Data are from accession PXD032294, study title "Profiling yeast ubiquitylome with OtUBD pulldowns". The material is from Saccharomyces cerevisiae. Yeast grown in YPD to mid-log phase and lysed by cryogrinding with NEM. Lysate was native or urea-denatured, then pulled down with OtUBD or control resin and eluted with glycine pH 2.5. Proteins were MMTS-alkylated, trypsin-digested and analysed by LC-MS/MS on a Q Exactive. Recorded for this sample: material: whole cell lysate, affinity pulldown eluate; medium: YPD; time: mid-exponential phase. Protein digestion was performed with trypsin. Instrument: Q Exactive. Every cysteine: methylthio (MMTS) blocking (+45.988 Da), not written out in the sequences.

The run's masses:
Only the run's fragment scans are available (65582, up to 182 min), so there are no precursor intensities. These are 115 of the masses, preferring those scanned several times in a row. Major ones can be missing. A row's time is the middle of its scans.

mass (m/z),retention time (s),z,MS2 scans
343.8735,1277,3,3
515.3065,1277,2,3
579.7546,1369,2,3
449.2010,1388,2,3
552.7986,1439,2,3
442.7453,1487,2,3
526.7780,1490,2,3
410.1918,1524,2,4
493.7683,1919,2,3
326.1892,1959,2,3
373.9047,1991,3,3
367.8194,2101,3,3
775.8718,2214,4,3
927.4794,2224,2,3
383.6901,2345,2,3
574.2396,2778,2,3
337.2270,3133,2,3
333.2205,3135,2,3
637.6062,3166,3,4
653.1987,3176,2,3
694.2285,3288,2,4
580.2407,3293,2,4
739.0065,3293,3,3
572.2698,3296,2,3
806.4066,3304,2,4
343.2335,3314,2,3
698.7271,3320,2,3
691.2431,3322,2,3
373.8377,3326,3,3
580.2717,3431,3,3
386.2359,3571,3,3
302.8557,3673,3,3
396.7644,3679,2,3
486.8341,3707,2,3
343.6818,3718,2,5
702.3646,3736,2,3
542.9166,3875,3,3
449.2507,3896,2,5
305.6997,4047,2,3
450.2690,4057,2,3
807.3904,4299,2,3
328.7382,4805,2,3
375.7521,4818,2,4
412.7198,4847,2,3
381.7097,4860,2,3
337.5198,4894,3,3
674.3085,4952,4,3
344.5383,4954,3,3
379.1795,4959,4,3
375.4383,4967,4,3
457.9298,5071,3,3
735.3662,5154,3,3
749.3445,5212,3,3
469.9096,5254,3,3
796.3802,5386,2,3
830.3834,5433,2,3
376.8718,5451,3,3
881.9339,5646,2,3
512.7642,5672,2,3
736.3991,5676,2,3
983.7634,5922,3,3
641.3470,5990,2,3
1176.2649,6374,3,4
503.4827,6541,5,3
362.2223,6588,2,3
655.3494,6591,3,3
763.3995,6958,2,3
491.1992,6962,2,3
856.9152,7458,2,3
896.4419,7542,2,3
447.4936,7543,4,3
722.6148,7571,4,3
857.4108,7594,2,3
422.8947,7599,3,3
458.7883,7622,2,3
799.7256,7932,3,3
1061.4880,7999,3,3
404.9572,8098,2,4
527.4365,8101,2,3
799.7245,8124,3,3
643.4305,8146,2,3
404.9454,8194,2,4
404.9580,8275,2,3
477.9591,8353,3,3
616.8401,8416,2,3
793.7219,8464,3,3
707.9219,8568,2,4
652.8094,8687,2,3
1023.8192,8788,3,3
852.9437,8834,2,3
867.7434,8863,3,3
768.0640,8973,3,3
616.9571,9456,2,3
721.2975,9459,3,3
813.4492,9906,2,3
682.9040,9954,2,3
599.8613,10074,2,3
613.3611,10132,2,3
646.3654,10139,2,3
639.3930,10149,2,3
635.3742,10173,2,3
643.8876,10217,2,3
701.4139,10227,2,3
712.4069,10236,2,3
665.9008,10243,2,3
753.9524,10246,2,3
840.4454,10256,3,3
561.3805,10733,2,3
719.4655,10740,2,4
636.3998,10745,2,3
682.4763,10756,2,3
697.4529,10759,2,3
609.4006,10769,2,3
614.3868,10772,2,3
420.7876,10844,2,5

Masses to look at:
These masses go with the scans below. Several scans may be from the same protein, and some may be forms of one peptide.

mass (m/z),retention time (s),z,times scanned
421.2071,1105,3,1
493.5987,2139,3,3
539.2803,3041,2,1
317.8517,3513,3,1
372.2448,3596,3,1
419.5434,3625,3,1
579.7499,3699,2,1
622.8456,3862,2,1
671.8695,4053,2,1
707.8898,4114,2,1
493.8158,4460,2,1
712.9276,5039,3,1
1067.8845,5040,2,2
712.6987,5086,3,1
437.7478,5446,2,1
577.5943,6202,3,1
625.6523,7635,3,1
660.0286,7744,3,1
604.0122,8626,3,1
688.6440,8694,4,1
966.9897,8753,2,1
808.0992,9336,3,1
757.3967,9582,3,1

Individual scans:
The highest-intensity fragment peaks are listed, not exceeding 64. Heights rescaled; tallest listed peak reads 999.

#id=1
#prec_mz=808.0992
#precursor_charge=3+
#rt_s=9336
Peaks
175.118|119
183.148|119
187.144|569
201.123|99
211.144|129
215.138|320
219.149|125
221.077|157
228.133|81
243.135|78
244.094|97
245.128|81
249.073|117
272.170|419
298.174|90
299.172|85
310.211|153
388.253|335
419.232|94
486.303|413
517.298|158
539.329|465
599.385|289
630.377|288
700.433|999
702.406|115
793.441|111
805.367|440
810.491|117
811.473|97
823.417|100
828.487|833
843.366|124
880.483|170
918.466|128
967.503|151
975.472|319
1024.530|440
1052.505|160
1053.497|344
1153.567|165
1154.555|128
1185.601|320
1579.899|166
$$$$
Matched peaks: 175.118 -> y1+ +R | 272.170 -> y2+ +P | 486.303 -> y4+ +TI | 599.385 -> y5+ +I | 700.433 -> y6+ +T | 828.487 -> y7+ +Q | 1579.899 -> y14+ | 249.073 -> b2+ +VC | 843.366 -> b7+ | 1053.497 -> b9+ +PI | 810.491 -> y7-H2O+ | 811.473 -> y7-NH3+ | 221.077 -> a2+ | 183.148 -> int(PI-CO) | 187.144 -> int(TI-CO) | 201.123 -> int(IS) | 211.144 -> int(PI) | 215.138 -> int(TI) | 228.133 -> int(IN) | 298.174 -> int(PIS)
Candidate sequences:
  VCWSAIHPISINNLQTITIPR - 90%
Source protein: GPI mannosyltransferase 2 subunit PGA1 (PGA1, P53896)

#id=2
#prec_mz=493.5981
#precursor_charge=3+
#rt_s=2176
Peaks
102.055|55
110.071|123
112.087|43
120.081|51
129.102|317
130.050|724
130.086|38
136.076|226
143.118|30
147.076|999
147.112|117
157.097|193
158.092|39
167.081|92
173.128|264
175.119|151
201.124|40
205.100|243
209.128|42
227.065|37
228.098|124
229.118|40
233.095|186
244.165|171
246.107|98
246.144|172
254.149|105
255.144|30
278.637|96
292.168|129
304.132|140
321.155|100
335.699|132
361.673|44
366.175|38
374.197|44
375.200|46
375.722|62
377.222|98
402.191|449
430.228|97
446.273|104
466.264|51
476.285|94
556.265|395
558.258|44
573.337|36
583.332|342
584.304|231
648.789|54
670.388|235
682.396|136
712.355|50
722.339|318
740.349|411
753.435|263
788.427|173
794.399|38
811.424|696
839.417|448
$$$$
Matched peaks: none made
Candidate sequences: not identified

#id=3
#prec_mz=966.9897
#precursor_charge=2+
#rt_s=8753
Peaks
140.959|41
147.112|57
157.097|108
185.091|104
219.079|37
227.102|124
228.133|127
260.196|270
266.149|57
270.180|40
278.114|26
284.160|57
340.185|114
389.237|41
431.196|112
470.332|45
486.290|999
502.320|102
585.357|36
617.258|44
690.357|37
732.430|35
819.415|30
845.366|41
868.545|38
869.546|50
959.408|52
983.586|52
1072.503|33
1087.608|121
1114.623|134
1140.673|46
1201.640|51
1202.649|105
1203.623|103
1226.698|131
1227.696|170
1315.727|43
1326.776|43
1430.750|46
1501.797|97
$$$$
Matched peaks: none made
Candidate sequences: not identified

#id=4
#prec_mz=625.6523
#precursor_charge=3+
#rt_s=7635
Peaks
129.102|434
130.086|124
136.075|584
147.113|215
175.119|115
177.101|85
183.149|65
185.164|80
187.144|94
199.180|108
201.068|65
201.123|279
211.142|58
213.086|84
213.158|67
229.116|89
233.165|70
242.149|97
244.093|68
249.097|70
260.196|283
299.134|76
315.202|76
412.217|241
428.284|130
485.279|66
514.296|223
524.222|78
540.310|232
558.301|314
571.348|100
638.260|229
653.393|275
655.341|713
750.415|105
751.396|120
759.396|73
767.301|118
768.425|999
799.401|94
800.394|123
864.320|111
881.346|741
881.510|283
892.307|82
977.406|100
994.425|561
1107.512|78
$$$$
Matched peaks: 147.113 -> y1+ +K | 260.196 -> y2+ +L | 524.222 -> y4+ +CD | 638.260 -> y5+ +N | 767.301 -> y6+ +E | 881.346 -> y7+ +N | 994.425 -> y8+ +I | 1107.512 -> y9+ +L | 229.116 -> b2+ +DL | 655.341 -> b6+ | 768.425 -> b7+ +I | 881.510 -> b8+ +L | 129.102 -> y1-H2O+ | 130.086 -> y1-NH3+ | 864.320 -> y7-NH3+ | 977.406 -> y8-NH3+ | 750.415 -> b7-H2O+ | 751.396 -> b7-NH3+ | 201.123 -> a2+ | 244.093 -> int(NE) | 299.134 -> int(PSN) | 412.217 -> int(PSNI)
Candidate sequences:
  DLKPSNILINENCDLK - 99%
Source protein: Mitogen-activated protein kinase HOG1 (HOG1, P32485)

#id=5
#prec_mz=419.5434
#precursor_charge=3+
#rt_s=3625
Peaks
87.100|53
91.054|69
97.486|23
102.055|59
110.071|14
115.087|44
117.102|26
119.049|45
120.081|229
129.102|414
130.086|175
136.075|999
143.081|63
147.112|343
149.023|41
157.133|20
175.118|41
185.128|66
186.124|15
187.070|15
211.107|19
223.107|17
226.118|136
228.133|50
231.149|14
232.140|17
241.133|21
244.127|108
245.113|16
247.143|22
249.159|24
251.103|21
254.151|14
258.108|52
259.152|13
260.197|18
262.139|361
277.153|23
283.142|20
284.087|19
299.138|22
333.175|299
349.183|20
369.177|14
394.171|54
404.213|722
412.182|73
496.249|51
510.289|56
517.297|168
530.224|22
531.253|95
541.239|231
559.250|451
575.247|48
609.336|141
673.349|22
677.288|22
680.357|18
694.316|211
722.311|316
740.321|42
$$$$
Matched peaks: 147.112 -> y1+ +K | 262.139 -> y2+ +D | 333.175 -> y3+ +A | 404.213 -> y4+ +A | 517.297 -> y5+ +I | 259.152 -> y5++ | 680.357 -> y6+ +Y | 187.070 -> b2+ +EG | 740.321 -> b6+ | 129.102 -> y1-H2O+ | 130.086 -> y1-NH3+ | 244.127 -> y2-H2O+ | 245.113 -> y2-NH3+ | 284.087 -> b3-H2O+ | 412.182 -> b4-H2O+ | 559.250 -> b5-H2O+ | 722.311 -> b6-H2O+ | 102.055 -> a1+ | 115.087 -> int(AA-CO) | 143.081 -> int(AA) | 157.133 -> int(IA-CO) | 185.128 -> int(IA) | 249.159 -> int(YI-CO) | 258.108 -> int(AAD) | 277.153 -> int(YI) | 120.081 -> Imm-F | 136.075 -> Imm-Y
Candidate sequences:
  EGDKFYIAADK - 99%
Source protein: H/ACA ribonucleoprotein complex subunit GAR1 (GAR1, P28007)

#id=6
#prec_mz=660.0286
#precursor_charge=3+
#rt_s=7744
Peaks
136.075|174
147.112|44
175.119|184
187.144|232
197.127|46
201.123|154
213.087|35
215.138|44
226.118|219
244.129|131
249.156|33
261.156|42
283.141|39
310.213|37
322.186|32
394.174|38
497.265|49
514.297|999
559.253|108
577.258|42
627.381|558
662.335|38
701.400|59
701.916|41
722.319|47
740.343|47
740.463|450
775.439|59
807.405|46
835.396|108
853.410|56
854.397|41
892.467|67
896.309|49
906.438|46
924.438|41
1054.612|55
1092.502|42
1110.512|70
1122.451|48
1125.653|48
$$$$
Matched peaks: 175.119 -> y1+ +R | 514.297 -> y4+ +PIE | 627.381 -> y5+ +L | 740.463 -> y6+ +L | 1054.612 -> y9+ +ADK | 1125.653 -> y10+ +A | 701.400 -> y12++ +YI | 577.258 -> b5+ | 853.410 -> b7+ +YI | 924.438 -> b8+ +A | 1110.512 -> b10+ +AD | 497.265 -> y4-NH3+ | 559.253 -> b5-H2O+ | 722.319 -> b6-H2O+ | 835.396 -> b7-H2O+ | 906.438 -> b8-H2O+ | 1092.502 -> b10-H2O+ | 244.129 -> int(DK) | 136.075 -> Imm-Y
Candidate sequences:
  EGDKFYIAADKLLPIER - 99%
Source protein: H/ACA ribonucleoprotein complex subunit GAR1 (GAR1, P28007)

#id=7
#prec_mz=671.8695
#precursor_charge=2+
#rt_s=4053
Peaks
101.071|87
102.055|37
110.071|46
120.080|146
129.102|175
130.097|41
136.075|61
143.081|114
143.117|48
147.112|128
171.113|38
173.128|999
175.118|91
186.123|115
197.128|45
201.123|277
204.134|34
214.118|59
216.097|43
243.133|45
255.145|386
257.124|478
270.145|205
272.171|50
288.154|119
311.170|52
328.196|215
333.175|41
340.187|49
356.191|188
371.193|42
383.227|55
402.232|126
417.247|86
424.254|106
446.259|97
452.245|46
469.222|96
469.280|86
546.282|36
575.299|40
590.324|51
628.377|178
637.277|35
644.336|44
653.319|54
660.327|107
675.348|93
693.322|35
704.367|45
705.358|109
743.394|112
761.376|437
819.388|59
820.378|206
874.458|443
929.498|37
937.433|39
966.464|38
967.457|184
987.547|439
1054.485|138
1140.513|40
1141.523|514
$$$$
Matched peaks: 147.112 -> y1+ +K | 417.247 -> y4+ +GNV | 546.282 -> y5+ +E | 660.327 -> y6+ +N | 761.376 -> y7+ +T | 874.458 -> y8+ +I | 987.547 -> y9+ +L | 143.081 -> b2+ +AA | 257.124 -> b3+ +N | 356.191 -> b4+ +V | 469.280 -> b5+ +L | 129.102 -> y1-H2O+ | 452.245 -> b5-NH3+ | 328.196 -> a4+ | 102.055 -> Imm-E
Candidate sequences:
  AANVLITNEGNVK - 99%
Source protein: Serine/threonine-protein kinase KIC1 (KIC1, P38692)

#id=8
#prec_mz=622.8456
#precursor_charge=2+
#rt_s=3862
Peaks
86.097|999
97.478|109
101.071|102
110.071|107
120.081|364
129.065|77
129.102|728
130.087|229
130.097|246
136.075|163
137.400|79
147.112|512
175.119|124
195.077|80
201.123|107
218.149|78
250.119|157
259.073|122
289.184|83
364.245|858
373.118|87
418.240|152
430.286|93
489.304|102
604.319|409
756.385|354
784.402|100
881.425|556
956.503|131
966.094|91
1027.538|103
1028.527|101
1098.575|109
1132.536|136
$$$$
Matched peaks: 147.112 -> y1+ +K | 218.149 -> y2+ +A | 289.184 -> y3+ +A | 489.304 -> y5+ +LS | 604.319 -> y6+ +D | 756.385 -> b6+ | 956.503 -> b8+ +LS | 1027.538 -> b9+ +A | 1098.575 -> b10+ +A | 129.102 -> y1-H2O+ | 130.087 -> y1-NH3+ | 201.123 -> y2-NH3+ | 86.097 -> Imm-L/I
Candidate sequences:
  LREIEDLSAAK - 99%
Source protein: PAB1-binding protein 2 (PBP2, P38151)

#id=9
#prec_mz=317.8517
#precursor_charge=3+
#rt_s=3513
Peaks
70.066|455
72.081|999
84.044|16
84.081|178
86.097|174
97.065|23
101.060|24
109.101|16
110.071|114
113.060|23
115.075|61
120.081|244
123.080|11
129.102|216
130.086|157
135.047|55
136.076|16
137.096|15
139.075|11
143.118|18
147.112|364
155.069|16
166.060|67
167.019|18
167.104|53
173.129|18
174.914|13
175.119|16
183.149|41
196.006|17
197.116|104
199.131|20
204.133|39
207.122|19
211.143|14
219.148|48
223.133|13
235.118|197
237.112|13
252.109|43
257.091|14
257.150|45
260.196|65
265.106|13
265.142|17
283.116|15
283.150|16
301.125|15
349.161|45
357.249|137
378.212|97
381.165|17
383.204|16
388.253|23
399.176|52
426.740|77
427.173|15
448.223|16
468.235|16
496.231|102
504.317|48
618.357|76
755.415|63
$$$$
Matched peaks: 147.112 -> y1+ +K | 260.196 -> y2+ +L | 357.249 -> y3+ +P | 504.317 -> y4+ +F | 618.357 -> y5+ +N | 755.415 -> y6+ +H | 378.212 -> y6++ | 426.740 -> y7++ +P | 448.223 -> b4+ | 129.102 -> y1-H2O+ | 130.086 -> y1-NH3+ | 183.149 -> int(PL-CO) | 207.122 -> int(PH-CO) | 211.143 -> int(PL) | 235.118 -> int(PH) | 252.109 -> int(HN) | 349.161 -> int(PHN) | 399.176 -> int(HNF) | 496.231 -> int(PHNF) | 70.066 -> Imm-P | 72.081 -> Imm-V | 84.081 -> Imm-K-NH3 | 86.097 -> Imm-L/I | 110.071 -> Imm-H | 120.081 -> Imm-F
Candidate sequences:
  VPHNFPLK - 99%
Source protein: GPI mannosyltransferase 2 subunit PGA1 (PGA1, P53896)

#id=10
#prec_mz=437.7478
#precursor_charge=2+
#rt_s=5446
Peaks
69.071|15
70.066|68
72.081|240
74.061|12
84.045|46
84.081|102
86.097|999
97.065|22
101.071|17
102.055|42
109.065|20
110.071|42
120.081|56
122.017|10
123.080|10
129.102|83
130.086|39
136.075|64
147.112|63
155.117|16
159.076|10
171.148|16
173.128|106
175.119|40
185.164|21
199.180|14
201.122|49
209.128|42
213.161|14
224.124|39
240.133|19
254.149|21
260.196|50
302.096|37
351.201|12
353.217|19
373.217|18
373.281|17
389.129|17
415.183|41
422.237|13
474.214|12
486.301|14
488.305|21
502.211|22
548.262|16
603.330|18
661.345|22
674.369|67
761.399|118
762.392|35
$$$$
Matched peaks: 147.112 -> y1+ +K | 260.196 -> y2+ +L | 373.281 -> y3+ +L | 488.305 -> y4+ +D | 603.330 -> y5+ +D | 674.369 -> y6+ +A | 761.399 -> y7+ +S | 201.122 -> b2+ +LS | 502.211 -> b5+ +ADD | 129.102 -> y1-H2O+ | 130.086 -> y1-NH3+ | 254.149 -> b3-H2O+ | 173.128 -> a2+ | 474.214 -> a5+ | 159.076 -> int(SA) | 302.096 -> int(ADD) | 389.129 -> int(SADD) | 415.183 -> int(ADDL) | 84.081 -> Imm-K-NH3 | 86.097 -> Imm-L/I
Candidate sequences:
  LSADDLLK - 99%
Source protein: Serine/threonine-protein kinase KIC1 (KIC1, P38692)

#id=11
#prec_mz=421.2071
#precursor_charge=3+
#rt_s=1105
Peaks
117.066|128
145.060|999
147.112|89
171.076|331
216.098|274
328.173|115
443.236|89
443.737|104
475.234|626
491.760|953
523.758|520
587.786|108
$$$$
Matched peaks: 475.234 -> y10++ | 523.758 -> y11++ +P | 587.786 -> y13++ +GA | 145.060 -> b2+ +SG | 216.098 -> b3+ +A | 443.236 -> y10-CH4SO++ | 491.760 -> y11-CH4SO++ | 117.066 -> a2+
Candidate sequences:
  SGAPGGR(me2)GGASM(ox)GR - 30%
Source protein: H/ACA ribonucleoprotein complex subunit GAR1 (GAR1, P28007), if the peptide is right

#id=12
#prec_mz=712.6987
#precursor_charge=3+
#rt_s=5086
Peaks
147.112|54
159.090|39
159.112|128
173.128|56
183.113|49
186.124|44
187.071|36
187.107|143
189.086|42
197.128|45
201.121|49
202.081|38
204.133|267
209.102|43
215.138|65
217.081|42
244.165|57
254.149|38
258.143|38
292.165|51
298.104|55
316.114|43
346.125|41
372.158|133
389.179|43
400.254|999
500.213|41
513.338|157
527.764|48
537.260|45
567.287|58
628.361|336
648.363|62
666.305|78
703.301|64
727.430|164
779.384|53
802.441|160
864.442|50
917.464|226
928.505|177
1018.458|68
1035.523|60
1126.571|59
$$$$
Matched peaks: 147.112 -> y1+ +K | 204.133 -> y2+ +G | 400.254 -> y4+ +PV | 513.338 -> y5+ +I | 628.361 -> y6+ +D | 727.430 -> y7+ +V | 928.505 -> y9+ +SN | 292.165 -> b2+ +YK | 648.363 -> b6+ | 864.442 -> b8+ +TD | 186.124 -> y2-H2O+ | 187.107 -> y2-NH3+ | 1126.571 -> y12-NH3+ | 173.128 -> int(VT-CO) | 183.113 -> int(VT-H2O) | 189.086 -> int(TD-CO) | 197.128 -> int(PV) | 201.121 -> int(VT) | 202.081 -> int(SN) | 217.081 -> int(TD) | 254.149 -> int(PVG) | 258.143 -> int(GVT) | 346.125 -> int(TDE)
Candidate sequences:
  YKGVTVTDESGASNVDIPVGK - 99%
Source protein: Protein DOM34 (DOM34, P33309)

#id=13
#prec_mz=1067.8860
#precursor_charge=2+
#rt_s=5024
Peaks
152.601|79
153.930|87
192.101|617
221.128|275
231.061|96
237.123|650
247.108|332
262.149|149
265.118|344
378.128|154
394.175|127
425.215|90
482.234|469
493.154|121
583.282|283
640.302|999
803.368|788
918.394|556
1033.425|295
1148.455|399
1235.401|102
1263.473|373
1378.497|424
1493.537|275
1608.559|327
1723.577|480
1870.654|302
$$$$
Matched peaks: 262.149 -> y2+ +SR | 425.215 -> y3+ +Y | 482.234 -> y4+ +G | 583.282 -> y5+ +T | 640.302 -> y6+ +G | 803.368 -> y7+ +Y | 918.394 -> y8+ +D | 1033.425 -> y9+ +D | 1148.455 -> y10+ +D | 1263.473 -> y11+ +D | 1378.497 -> y12+ +D | 1493.537 -> y13+ +D | 1608.559 -> y14+ +D | 1723.577 -> y15+ +D | 1870.654 -> y16+ +F | 265.118 -> b2+ +YT | 247.108 -> b2-H2O+ | 394.175 -> b3-H2O+ | 237.123 -> a2+ | 231.061 -> int(DD) | 378.128 -> int(FDD) | 493.154 -> int(FDDD)
Candidate sequences:
  YTFDDDDDDDDYGTGYSR - 99%
Source protein: LAS seventeen-binding protein 3 (LSB3, P43603)

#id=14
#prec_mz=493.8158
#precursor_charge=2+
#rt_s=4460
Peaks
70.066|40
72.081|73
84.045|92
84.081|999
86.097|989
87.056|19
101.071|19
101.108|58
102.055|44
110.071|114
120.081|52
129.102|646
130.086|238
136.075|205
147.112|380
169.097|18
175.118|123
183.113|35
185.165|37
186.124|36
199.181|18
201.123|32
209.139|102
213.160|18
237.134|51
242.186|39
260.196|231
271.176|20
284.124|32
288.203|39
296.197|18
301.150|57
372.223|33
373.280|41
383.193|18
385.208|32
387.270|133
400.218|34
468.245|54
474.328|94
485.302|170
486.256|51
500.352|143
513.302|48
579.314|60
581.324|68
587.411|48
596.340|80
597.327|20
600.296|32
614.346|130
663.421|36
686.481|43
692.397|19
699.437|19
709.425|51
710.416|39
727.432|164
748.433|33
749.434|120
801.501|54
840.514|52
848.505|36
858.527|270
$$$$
Matched peaks: 147.112 -> y1+ +K | 260.196 -> y2+ +L | 373.280 -> y3+ +I | 474.328 -> y4+ +T | 587.411 -> y5+ +I | 686.481 -> y6+ +V | 801.501 -> y7+ +D | 858.527 -> y8+ +G | 186.124 -> b2+ +KG | 301.150 -> b3+ +D | 400.218 -> b4+ +V | 513.302 -> b5+ +I | 614.346 -> b6+ +T | 727.432 -> b7+ +I | 840.514 -> b8+ +L | 129.102 -> y1-H2O+ | 130.086 -> y1-NH3+ | 242.186 -> y2-H2O+ | 169.097 -> b2-NH3+ | 284.124 -> b3-NH3+ | 383.193 -> b4-NH3+ | 596.340 -> b6-H2O+ | 597.327 -> b6-NH3+ | 709.425 -> b7-H2O+ | 101.108 -> a1+ | 372.223 -> a4+ | 699.437 -> a7+ | 485.302 -> prec-NH3++ | 185.165 -> int(VI-CO) | 213.160 -> int(VI) | 385.208 -> int(GDVI) | 72.081 -> Imm-V | 84.081 -> Imm-K-NH3 | 86.097 -> Imm-L/I
Candidate sequences:
  KGDVITILK - 99%
Source protein: LAS seventeen-binding protein 3 (LSB3, P43603) (or a close relative)

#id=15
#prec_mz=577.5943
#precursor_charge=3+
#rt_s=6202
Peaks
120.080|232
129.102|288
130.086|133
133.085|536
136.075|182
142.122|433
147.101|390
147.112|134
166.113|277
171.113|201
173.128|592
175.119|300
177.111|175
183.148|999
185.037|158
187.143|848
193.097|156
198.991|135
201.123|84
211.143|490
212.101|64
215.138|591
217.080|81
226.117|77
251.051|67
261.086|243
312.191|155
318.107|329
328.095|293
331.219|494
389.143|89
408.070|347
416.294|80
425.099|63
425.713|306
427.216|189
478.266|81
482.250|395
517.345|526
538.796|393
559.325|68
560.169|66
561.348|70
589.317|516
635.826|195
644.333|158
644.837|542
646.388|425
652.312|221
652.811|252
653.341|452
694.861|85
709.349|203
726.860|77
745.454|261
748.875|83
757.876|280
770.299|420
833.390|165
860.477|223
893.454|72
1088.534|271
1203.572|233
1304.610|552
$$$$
Matched peaks: 175.119 -> y1+ +R | 331.219 -> y2+ +R | 166.113 -> y2++ | 425.713 -> y7++ | 482.250 -> y8++ +L | 538.796 -> y9++ +L | 589.317 -> y10++ +T | 653.341 -> y11++ +Q | 726.860 -> y12++ +M(ox) | 833.390 -> y7-NH3+ | 644.333 -> y11-H2O++ | 644.837 -> y11-NH3++ | 694.861 -> y12-CH4SO++ | 408.070 -> b3-H2O+ | 770.299 -> b13-NH3++ | 251.051 -> a2+ | 425.099 -> int(CM(ox)Q) | 120.080 -> Imm-F
Candidate sequences:
  ECM(ox)QTLLGFEADRR - 99%
Source protein: V-type proton ATPase subunit d (VMA6, P32366)

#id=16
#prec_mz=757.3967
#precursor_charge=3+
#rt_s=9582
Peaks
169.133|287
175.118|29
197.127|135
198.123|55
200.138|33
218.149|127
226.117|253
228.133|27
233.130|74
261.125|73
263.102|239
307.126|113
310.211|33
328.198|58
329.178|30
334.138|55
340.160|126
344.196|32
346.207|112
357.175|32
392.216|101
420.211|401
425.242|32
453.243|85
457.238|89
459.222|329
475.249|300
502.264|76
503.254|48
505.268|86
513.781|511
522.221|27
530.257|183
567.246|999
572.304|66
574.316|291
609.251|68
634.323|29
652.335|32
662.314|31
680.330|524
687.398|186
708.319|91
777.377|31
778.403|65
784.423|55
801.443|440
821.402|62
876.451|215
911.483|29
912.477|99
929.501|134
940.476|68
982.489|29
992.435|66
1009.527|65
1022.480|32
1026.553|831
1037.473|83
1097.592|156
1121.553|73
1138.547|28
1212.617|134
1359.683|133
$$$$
Matched peaks: none made
Candidate sequences: none found

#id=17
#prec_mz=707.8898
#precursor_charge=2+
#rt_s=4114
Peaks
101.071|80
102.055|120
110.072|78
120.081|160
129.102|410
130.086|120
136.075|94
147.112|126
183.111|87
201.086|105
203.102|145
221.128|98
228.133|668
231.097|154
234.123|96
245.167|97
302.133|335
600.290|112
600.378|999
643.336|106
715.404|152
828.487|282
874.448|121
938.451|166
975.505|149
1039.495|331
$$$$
Matched peaks: 147.112 -> y1+ +K | 600.378 -> y5+ | 715.404 -> y6+ +D | 828.487 -> y7+ +L | 231.097 -> b2+ +TE | 302.133 -> b3+ +A | 129.102 -> y1-H2O+ | 130.086 -> y1-NH3+ | 203.102 -> a2+ | 201.086 -> int(EA) | 102.055 -> Imm-E
Candidate sequences:
  TEAANVLDPSLRK at M+1 - 99%
Source protein: Pre-mRNA-splicing helicase BRR2 (BRR2, P32639)

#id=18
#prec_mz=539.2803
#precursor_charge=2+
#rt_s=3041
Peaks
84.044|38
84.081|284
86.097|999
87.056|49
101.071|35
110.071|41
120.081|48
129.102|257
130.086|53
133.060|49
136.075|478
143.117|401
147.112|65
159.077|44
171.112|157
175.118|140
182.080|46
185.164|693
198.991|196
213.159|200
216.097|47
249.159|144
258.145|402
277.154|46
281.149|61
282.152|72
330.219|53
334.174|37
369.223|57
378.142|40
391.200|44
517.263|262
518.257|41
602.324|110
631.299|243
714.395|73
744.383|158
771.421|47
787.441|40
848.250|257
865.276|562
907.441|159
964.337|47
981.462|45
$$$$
Matched peaks: 147.112 -> y1+ +K | 517.263 -> y5+ | 631.299 -> y6+ +N | 744.383 -> y7+ +I | 907.441 -> y8+ +Y | 171.112 -> b2+ +AV | 334.174 -> b3+ +Y | 129.102 -> y1-H2O+ | 130.086 -> y1-NH3+ | 258.145 -> y2-H2O+ | 143.117 -> a2+ | 249.159 -> int(YI-CO) | 277.154 -> int(YI) | 84.044 -> Imm-E-H2O | 84.081 -> Imm-K-NH3 | 86.097 -> Imm-L/I | 87.056 -> Imm-N | 136.075 -> Imm-Y
Candidate sequences:
  AVYINPSGEK - 98%
Source protein: Pre-mRNA-splicing helicase BRR2 (BRR2, P32639)

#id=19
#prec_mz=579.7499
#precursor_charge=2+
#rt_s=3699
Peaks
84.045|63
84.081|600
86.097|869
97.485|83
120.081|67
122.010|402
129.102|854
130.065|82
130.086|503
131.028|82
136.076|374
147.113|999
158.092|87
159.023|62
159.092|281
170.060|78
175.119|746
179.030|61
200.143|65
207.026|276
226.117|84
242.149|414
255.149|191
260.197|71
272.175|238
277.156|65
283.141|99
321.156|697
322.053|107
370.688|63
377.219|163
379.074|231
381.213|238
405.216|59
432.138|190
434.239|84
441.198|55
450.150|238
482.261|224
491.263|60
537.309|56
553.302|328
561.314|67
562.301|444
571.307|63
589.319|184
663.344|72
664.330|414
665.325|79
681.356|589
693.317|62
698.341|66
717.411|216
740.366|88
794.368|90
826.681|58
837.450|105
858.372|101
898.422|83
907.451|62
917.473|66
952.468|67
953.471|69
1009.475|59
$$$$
Matched peaks: 147.113 -> y1+ +K | 381.213 -> y3+ +SF | 482.261 -> y4+ +T | 553.302 -> y5+ +A | 277.156 -> y5++ | 681.356 -> y6+ +Q | 837.450 -> y8+ +GV | 952.468 -> y9+ +D | 207.026 -> b2+ +CG | 322.053 -> b3+ +D | 379.074 -> b4+ +G | 129.102 -> y1-H2O+ | 130.086 -> y1-NH3+ | 663.344 -> y6-H2O+ | 664.330 -> y6-NH3+ | 122.010 -> a1+ | 179.030 -> a2+ | 84.045 -> Imm-Q-NH3 | 84.081 -> Imm-K-NH3 | 120.081 -> Imm-F | 953.471 -> y9+ isotope
Candidate sequences:
  CGDGVQATSFK - 99%
Source protein: H/ACA ribonucleoprotein complex subunit GAR1 (GAR1, P28007)

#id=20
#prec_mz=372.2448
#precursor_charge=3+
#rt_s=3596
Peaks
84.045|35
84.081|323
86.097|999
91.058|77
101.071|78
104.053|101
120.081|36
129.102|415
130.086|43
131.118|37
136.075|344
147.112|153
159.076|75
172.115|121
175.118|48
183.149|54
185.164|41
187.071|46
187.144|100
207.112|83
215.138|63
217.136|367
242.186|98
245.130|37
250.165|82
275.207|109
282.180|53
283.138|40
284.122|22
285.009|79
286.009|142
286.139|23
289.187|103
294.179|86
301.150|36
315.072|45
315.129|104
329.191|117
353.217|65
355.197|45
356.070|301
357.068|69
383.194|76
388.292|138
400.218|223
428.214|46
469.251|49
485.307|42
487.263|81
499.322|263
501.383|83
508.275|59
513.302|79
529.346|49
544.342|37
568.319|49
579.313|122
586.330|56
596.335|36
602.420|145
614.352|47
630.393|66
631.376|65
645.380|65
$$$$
Against scan 14, this peptide measures about 128.10 Da heavier. Shared peaks include scan 14's b3+, b4+, b5+, b6+ and y1+. Shifted by that mass: scan 14's y2+ to 388.292 (y3+ here), y4+ to 602.420 (y5+ here).
Matched peaks: 147.112 -> y1+ +K | 275.207 -> y2+ +K | 388.292 -> y3+ +L | 602.420 -> y5+ +TI | 301.150 -> b3+ +KGD | 400.218 -> b4+ +V | 513.302 -> b5+ +I | 614.352 -> b6+ +T | 129.102 -> y1-H2O+ | 130.086 -> y1-NH3+ | 485.307 -> y9-NH3++ | 283.138 -> b3-H2O+ | 284.122 -> b3-NH3+ | 383.194 -> b4-NH3+ | 596.335 -> b6-H2O+ | 84.081 -> Imm-K-NH3 | 86.097 -> Imm-L/I
Candidate sequences:
  KGDVITILKK - 99%
Source protein: LAS seventeen-binding protein 3 (LSB3, P43603) (or a close relative)

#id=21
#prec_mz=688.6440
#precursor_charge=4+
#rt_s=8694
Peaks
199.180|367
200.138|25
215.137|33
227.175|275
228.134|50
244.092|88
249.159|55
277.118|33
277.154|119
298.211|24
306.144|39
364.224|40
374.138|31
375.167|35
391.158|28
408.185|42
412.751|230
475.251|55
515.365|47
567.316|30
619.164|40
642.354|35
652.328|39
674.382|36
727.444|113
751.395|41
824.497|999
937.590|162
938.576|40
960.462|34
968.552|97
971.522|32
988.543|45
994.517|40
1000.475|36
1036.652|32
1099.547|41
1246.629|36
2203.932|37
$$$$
Matched peaks: 515.365 -> y4+ | 727.444 -> y6+ +PD | 364.224 -> y6++ | 824.497 -> y7+ +P | 412.751 -> y7++ | 937.590 -> y8+ +I | 1036.652 -> y9+ +V | 227.175 -> b2+ +IL | 298.211 -> b3+ +A | 200.138 -> y3-NH3++ | 199.180 -> a2+ | 228.134 -> int(QV) | 244.092 -> int(DQ) | 306.144 -> int(ASF) | 391.158 -> int(FGAD)
Candidate sequences:
  ILASFVKPNQVFGADQVIPPDVLKR - 90%
Source protein: LAS seventeen-binding protein 3 (LSB3, P43603)

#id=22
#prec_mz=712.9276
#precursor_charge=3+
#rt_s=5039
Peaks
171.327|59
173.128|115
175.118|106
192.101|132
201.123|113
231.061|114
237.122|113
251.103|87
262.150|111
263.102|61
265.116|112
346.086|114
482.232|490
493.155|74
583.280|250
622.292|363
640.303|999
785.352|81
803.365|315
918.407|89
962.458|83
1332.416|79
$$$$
Matched peaks: 175.118 -> y1+ +R | 262.150 -> y2+ +S | 482.232 -> y4+ +GY | 583.280 -> y5+ +T | 640.303 -> y6+ +G | 803.365 -> y7+ +Y | 265.116 -> b2+ +YT | 622.292 -> y6-H2O+ | 785.352 -> y7-H2O+ | 237.122 -> a2+ | 231.061 -> int(DD) | 251.103 -> int(YS) | 263.102 -> int(FD) | 346.086 -> int(DDD) | 493.155 -> int(FDDD)
Candidate sequences:
  YTFDDDDDDDDYGTGYSR at M+2 - 90%
Source protein: LAS seventeen-binding protein 3 (LSB3, P43603)

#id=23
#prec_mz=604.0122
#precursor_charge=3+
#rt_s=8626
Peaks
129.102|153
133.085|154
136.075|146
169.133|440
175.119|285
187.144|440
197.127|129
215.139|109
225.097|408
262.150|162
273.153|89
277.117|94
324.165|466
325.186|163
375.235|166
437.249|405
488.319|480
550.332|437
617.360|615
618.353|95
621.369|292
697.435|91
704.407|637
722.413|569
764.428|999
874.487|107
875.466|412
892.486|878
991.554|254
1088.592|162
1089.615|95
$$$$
Matched peaks: 175.119 -> y1+ +R | 262.150 -> y2+ +S | 375.235 -> y3+ +L | 488.319 -> y4+ +L | 617.360 -> y5+ +E | 764.428 -> y6+ +F | 892.486 -> y7+ +Q | 991.554 -> y8+ +V | 225.097 -> b2+ +SH | 324.165 -> b3+ +V | 437.249 -> b4+ +L | 550.332 -> b5+ +L | 621.369 -> b6+ +A | 722.413 -> b7+ +T | 875.466 -> y7-NH3+ | 704.407 -> b7-H2O+ | 169.133 -> int(PV-CO) | 197.127 -> int(PV) | 277.117 -> int(FE) | 325.186 -> int(PVQ)
Candidate sequences:
  SHVLLATPVQFELLSR - 99%
Source protein: Pre-mRNA-splicing helicase BRR2 (BRR2, P32639)

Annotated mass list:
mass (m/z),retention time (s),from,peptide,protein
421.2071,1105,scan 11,SGAPGGR(me2)GGASM(ox)GR (only a guess),"GAR1, if the peptide is right"
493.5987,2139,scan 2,no label,-
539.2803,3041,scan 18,AVYINPSGEK,BRR2
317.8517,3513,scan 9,VPHNFPLK,PGA1
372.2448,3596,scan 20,KGDVITILKK,LSB3 (or a close relative)
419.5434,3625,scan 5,EGDKFYIAADK,GAR1
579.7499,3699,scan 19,CGDGVQATSFK,GAR1
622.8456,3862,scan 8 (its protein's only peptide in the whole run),LREIEDLSAAK,PBP2 (rests on one peptide)
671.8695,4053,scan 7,AANVLITNEGNVK,KIC1
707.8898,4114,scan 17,TEAANVLDPSLRK at M+1,BRR2
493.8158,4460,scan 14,KGDVITILK,LSB3 (or a close relative)
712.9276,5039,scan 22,YTFDDDDDDDDYGTGYSR at M+2,LSB3
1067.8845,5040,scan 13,YTFDDDDDDDDYGTGYSR,LSB3
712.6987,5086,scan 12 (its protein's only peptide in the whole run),YKGVTVTDESGASNVDIPVGK,DOM34 (rests on one peptide)
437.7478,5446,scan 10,LSADDLLK,KIC1
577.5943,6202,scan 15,ECM(ox)QTLLGFEADRR,VMA6
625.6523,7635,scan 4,DLKPSNILINENCDLK,HOG1
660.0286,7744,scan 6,EGDKFYIAADKLLPIER,GAR1
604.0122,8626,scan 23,SHVLLATPVQFELLSR,BRR2
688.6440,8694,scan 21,ILASFVKPNQVFGADQVIPPDVLKR,LSB3
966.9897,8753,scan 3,no label,-
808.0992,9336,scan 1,VCWSAIHPISINNLQTITIPR,PGA1
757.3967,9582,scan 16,no label,-

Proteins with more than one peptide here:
- Scans 1 and 9: 2 peptides of GPI mannosyltransferase 2 subunit PGA1 (PGA1, P53896). These scans cover residues 32-39 and 99-119 of its 198 residues.
- Scans 5, 6 and 19: 3 peptides of H/ACA ribonucleoprotein complex subunit GAR1 (GAR1, P28007). These scans cover residues 94-121 of its 205 residues. Scan 11 may belong here too.
- Scans 7 and 10: 2 peptides of Serine/threonine-protein kinase KIC1 (KIC1, P38692). These scans cover residues 147-159 and 265-272 of its 1080 residues.
- Scans 13, 14, 20, 21 and 22: 4 peptides of LAS seventeen-binding protein 3 (LSB3, P43603). These scans cover residues 21-45, 274-291 and 423-432 of its 459 residues. 2 of the peptides could also come from a close relative.
- Scans 17, 18 and 23: 3 peptides of Pre-mRNA-splicing helicase BRR2 (BRR2, P32639). These scans cover residues 783-795, 1395-1404 and 1442-1457 of its 2163 residues.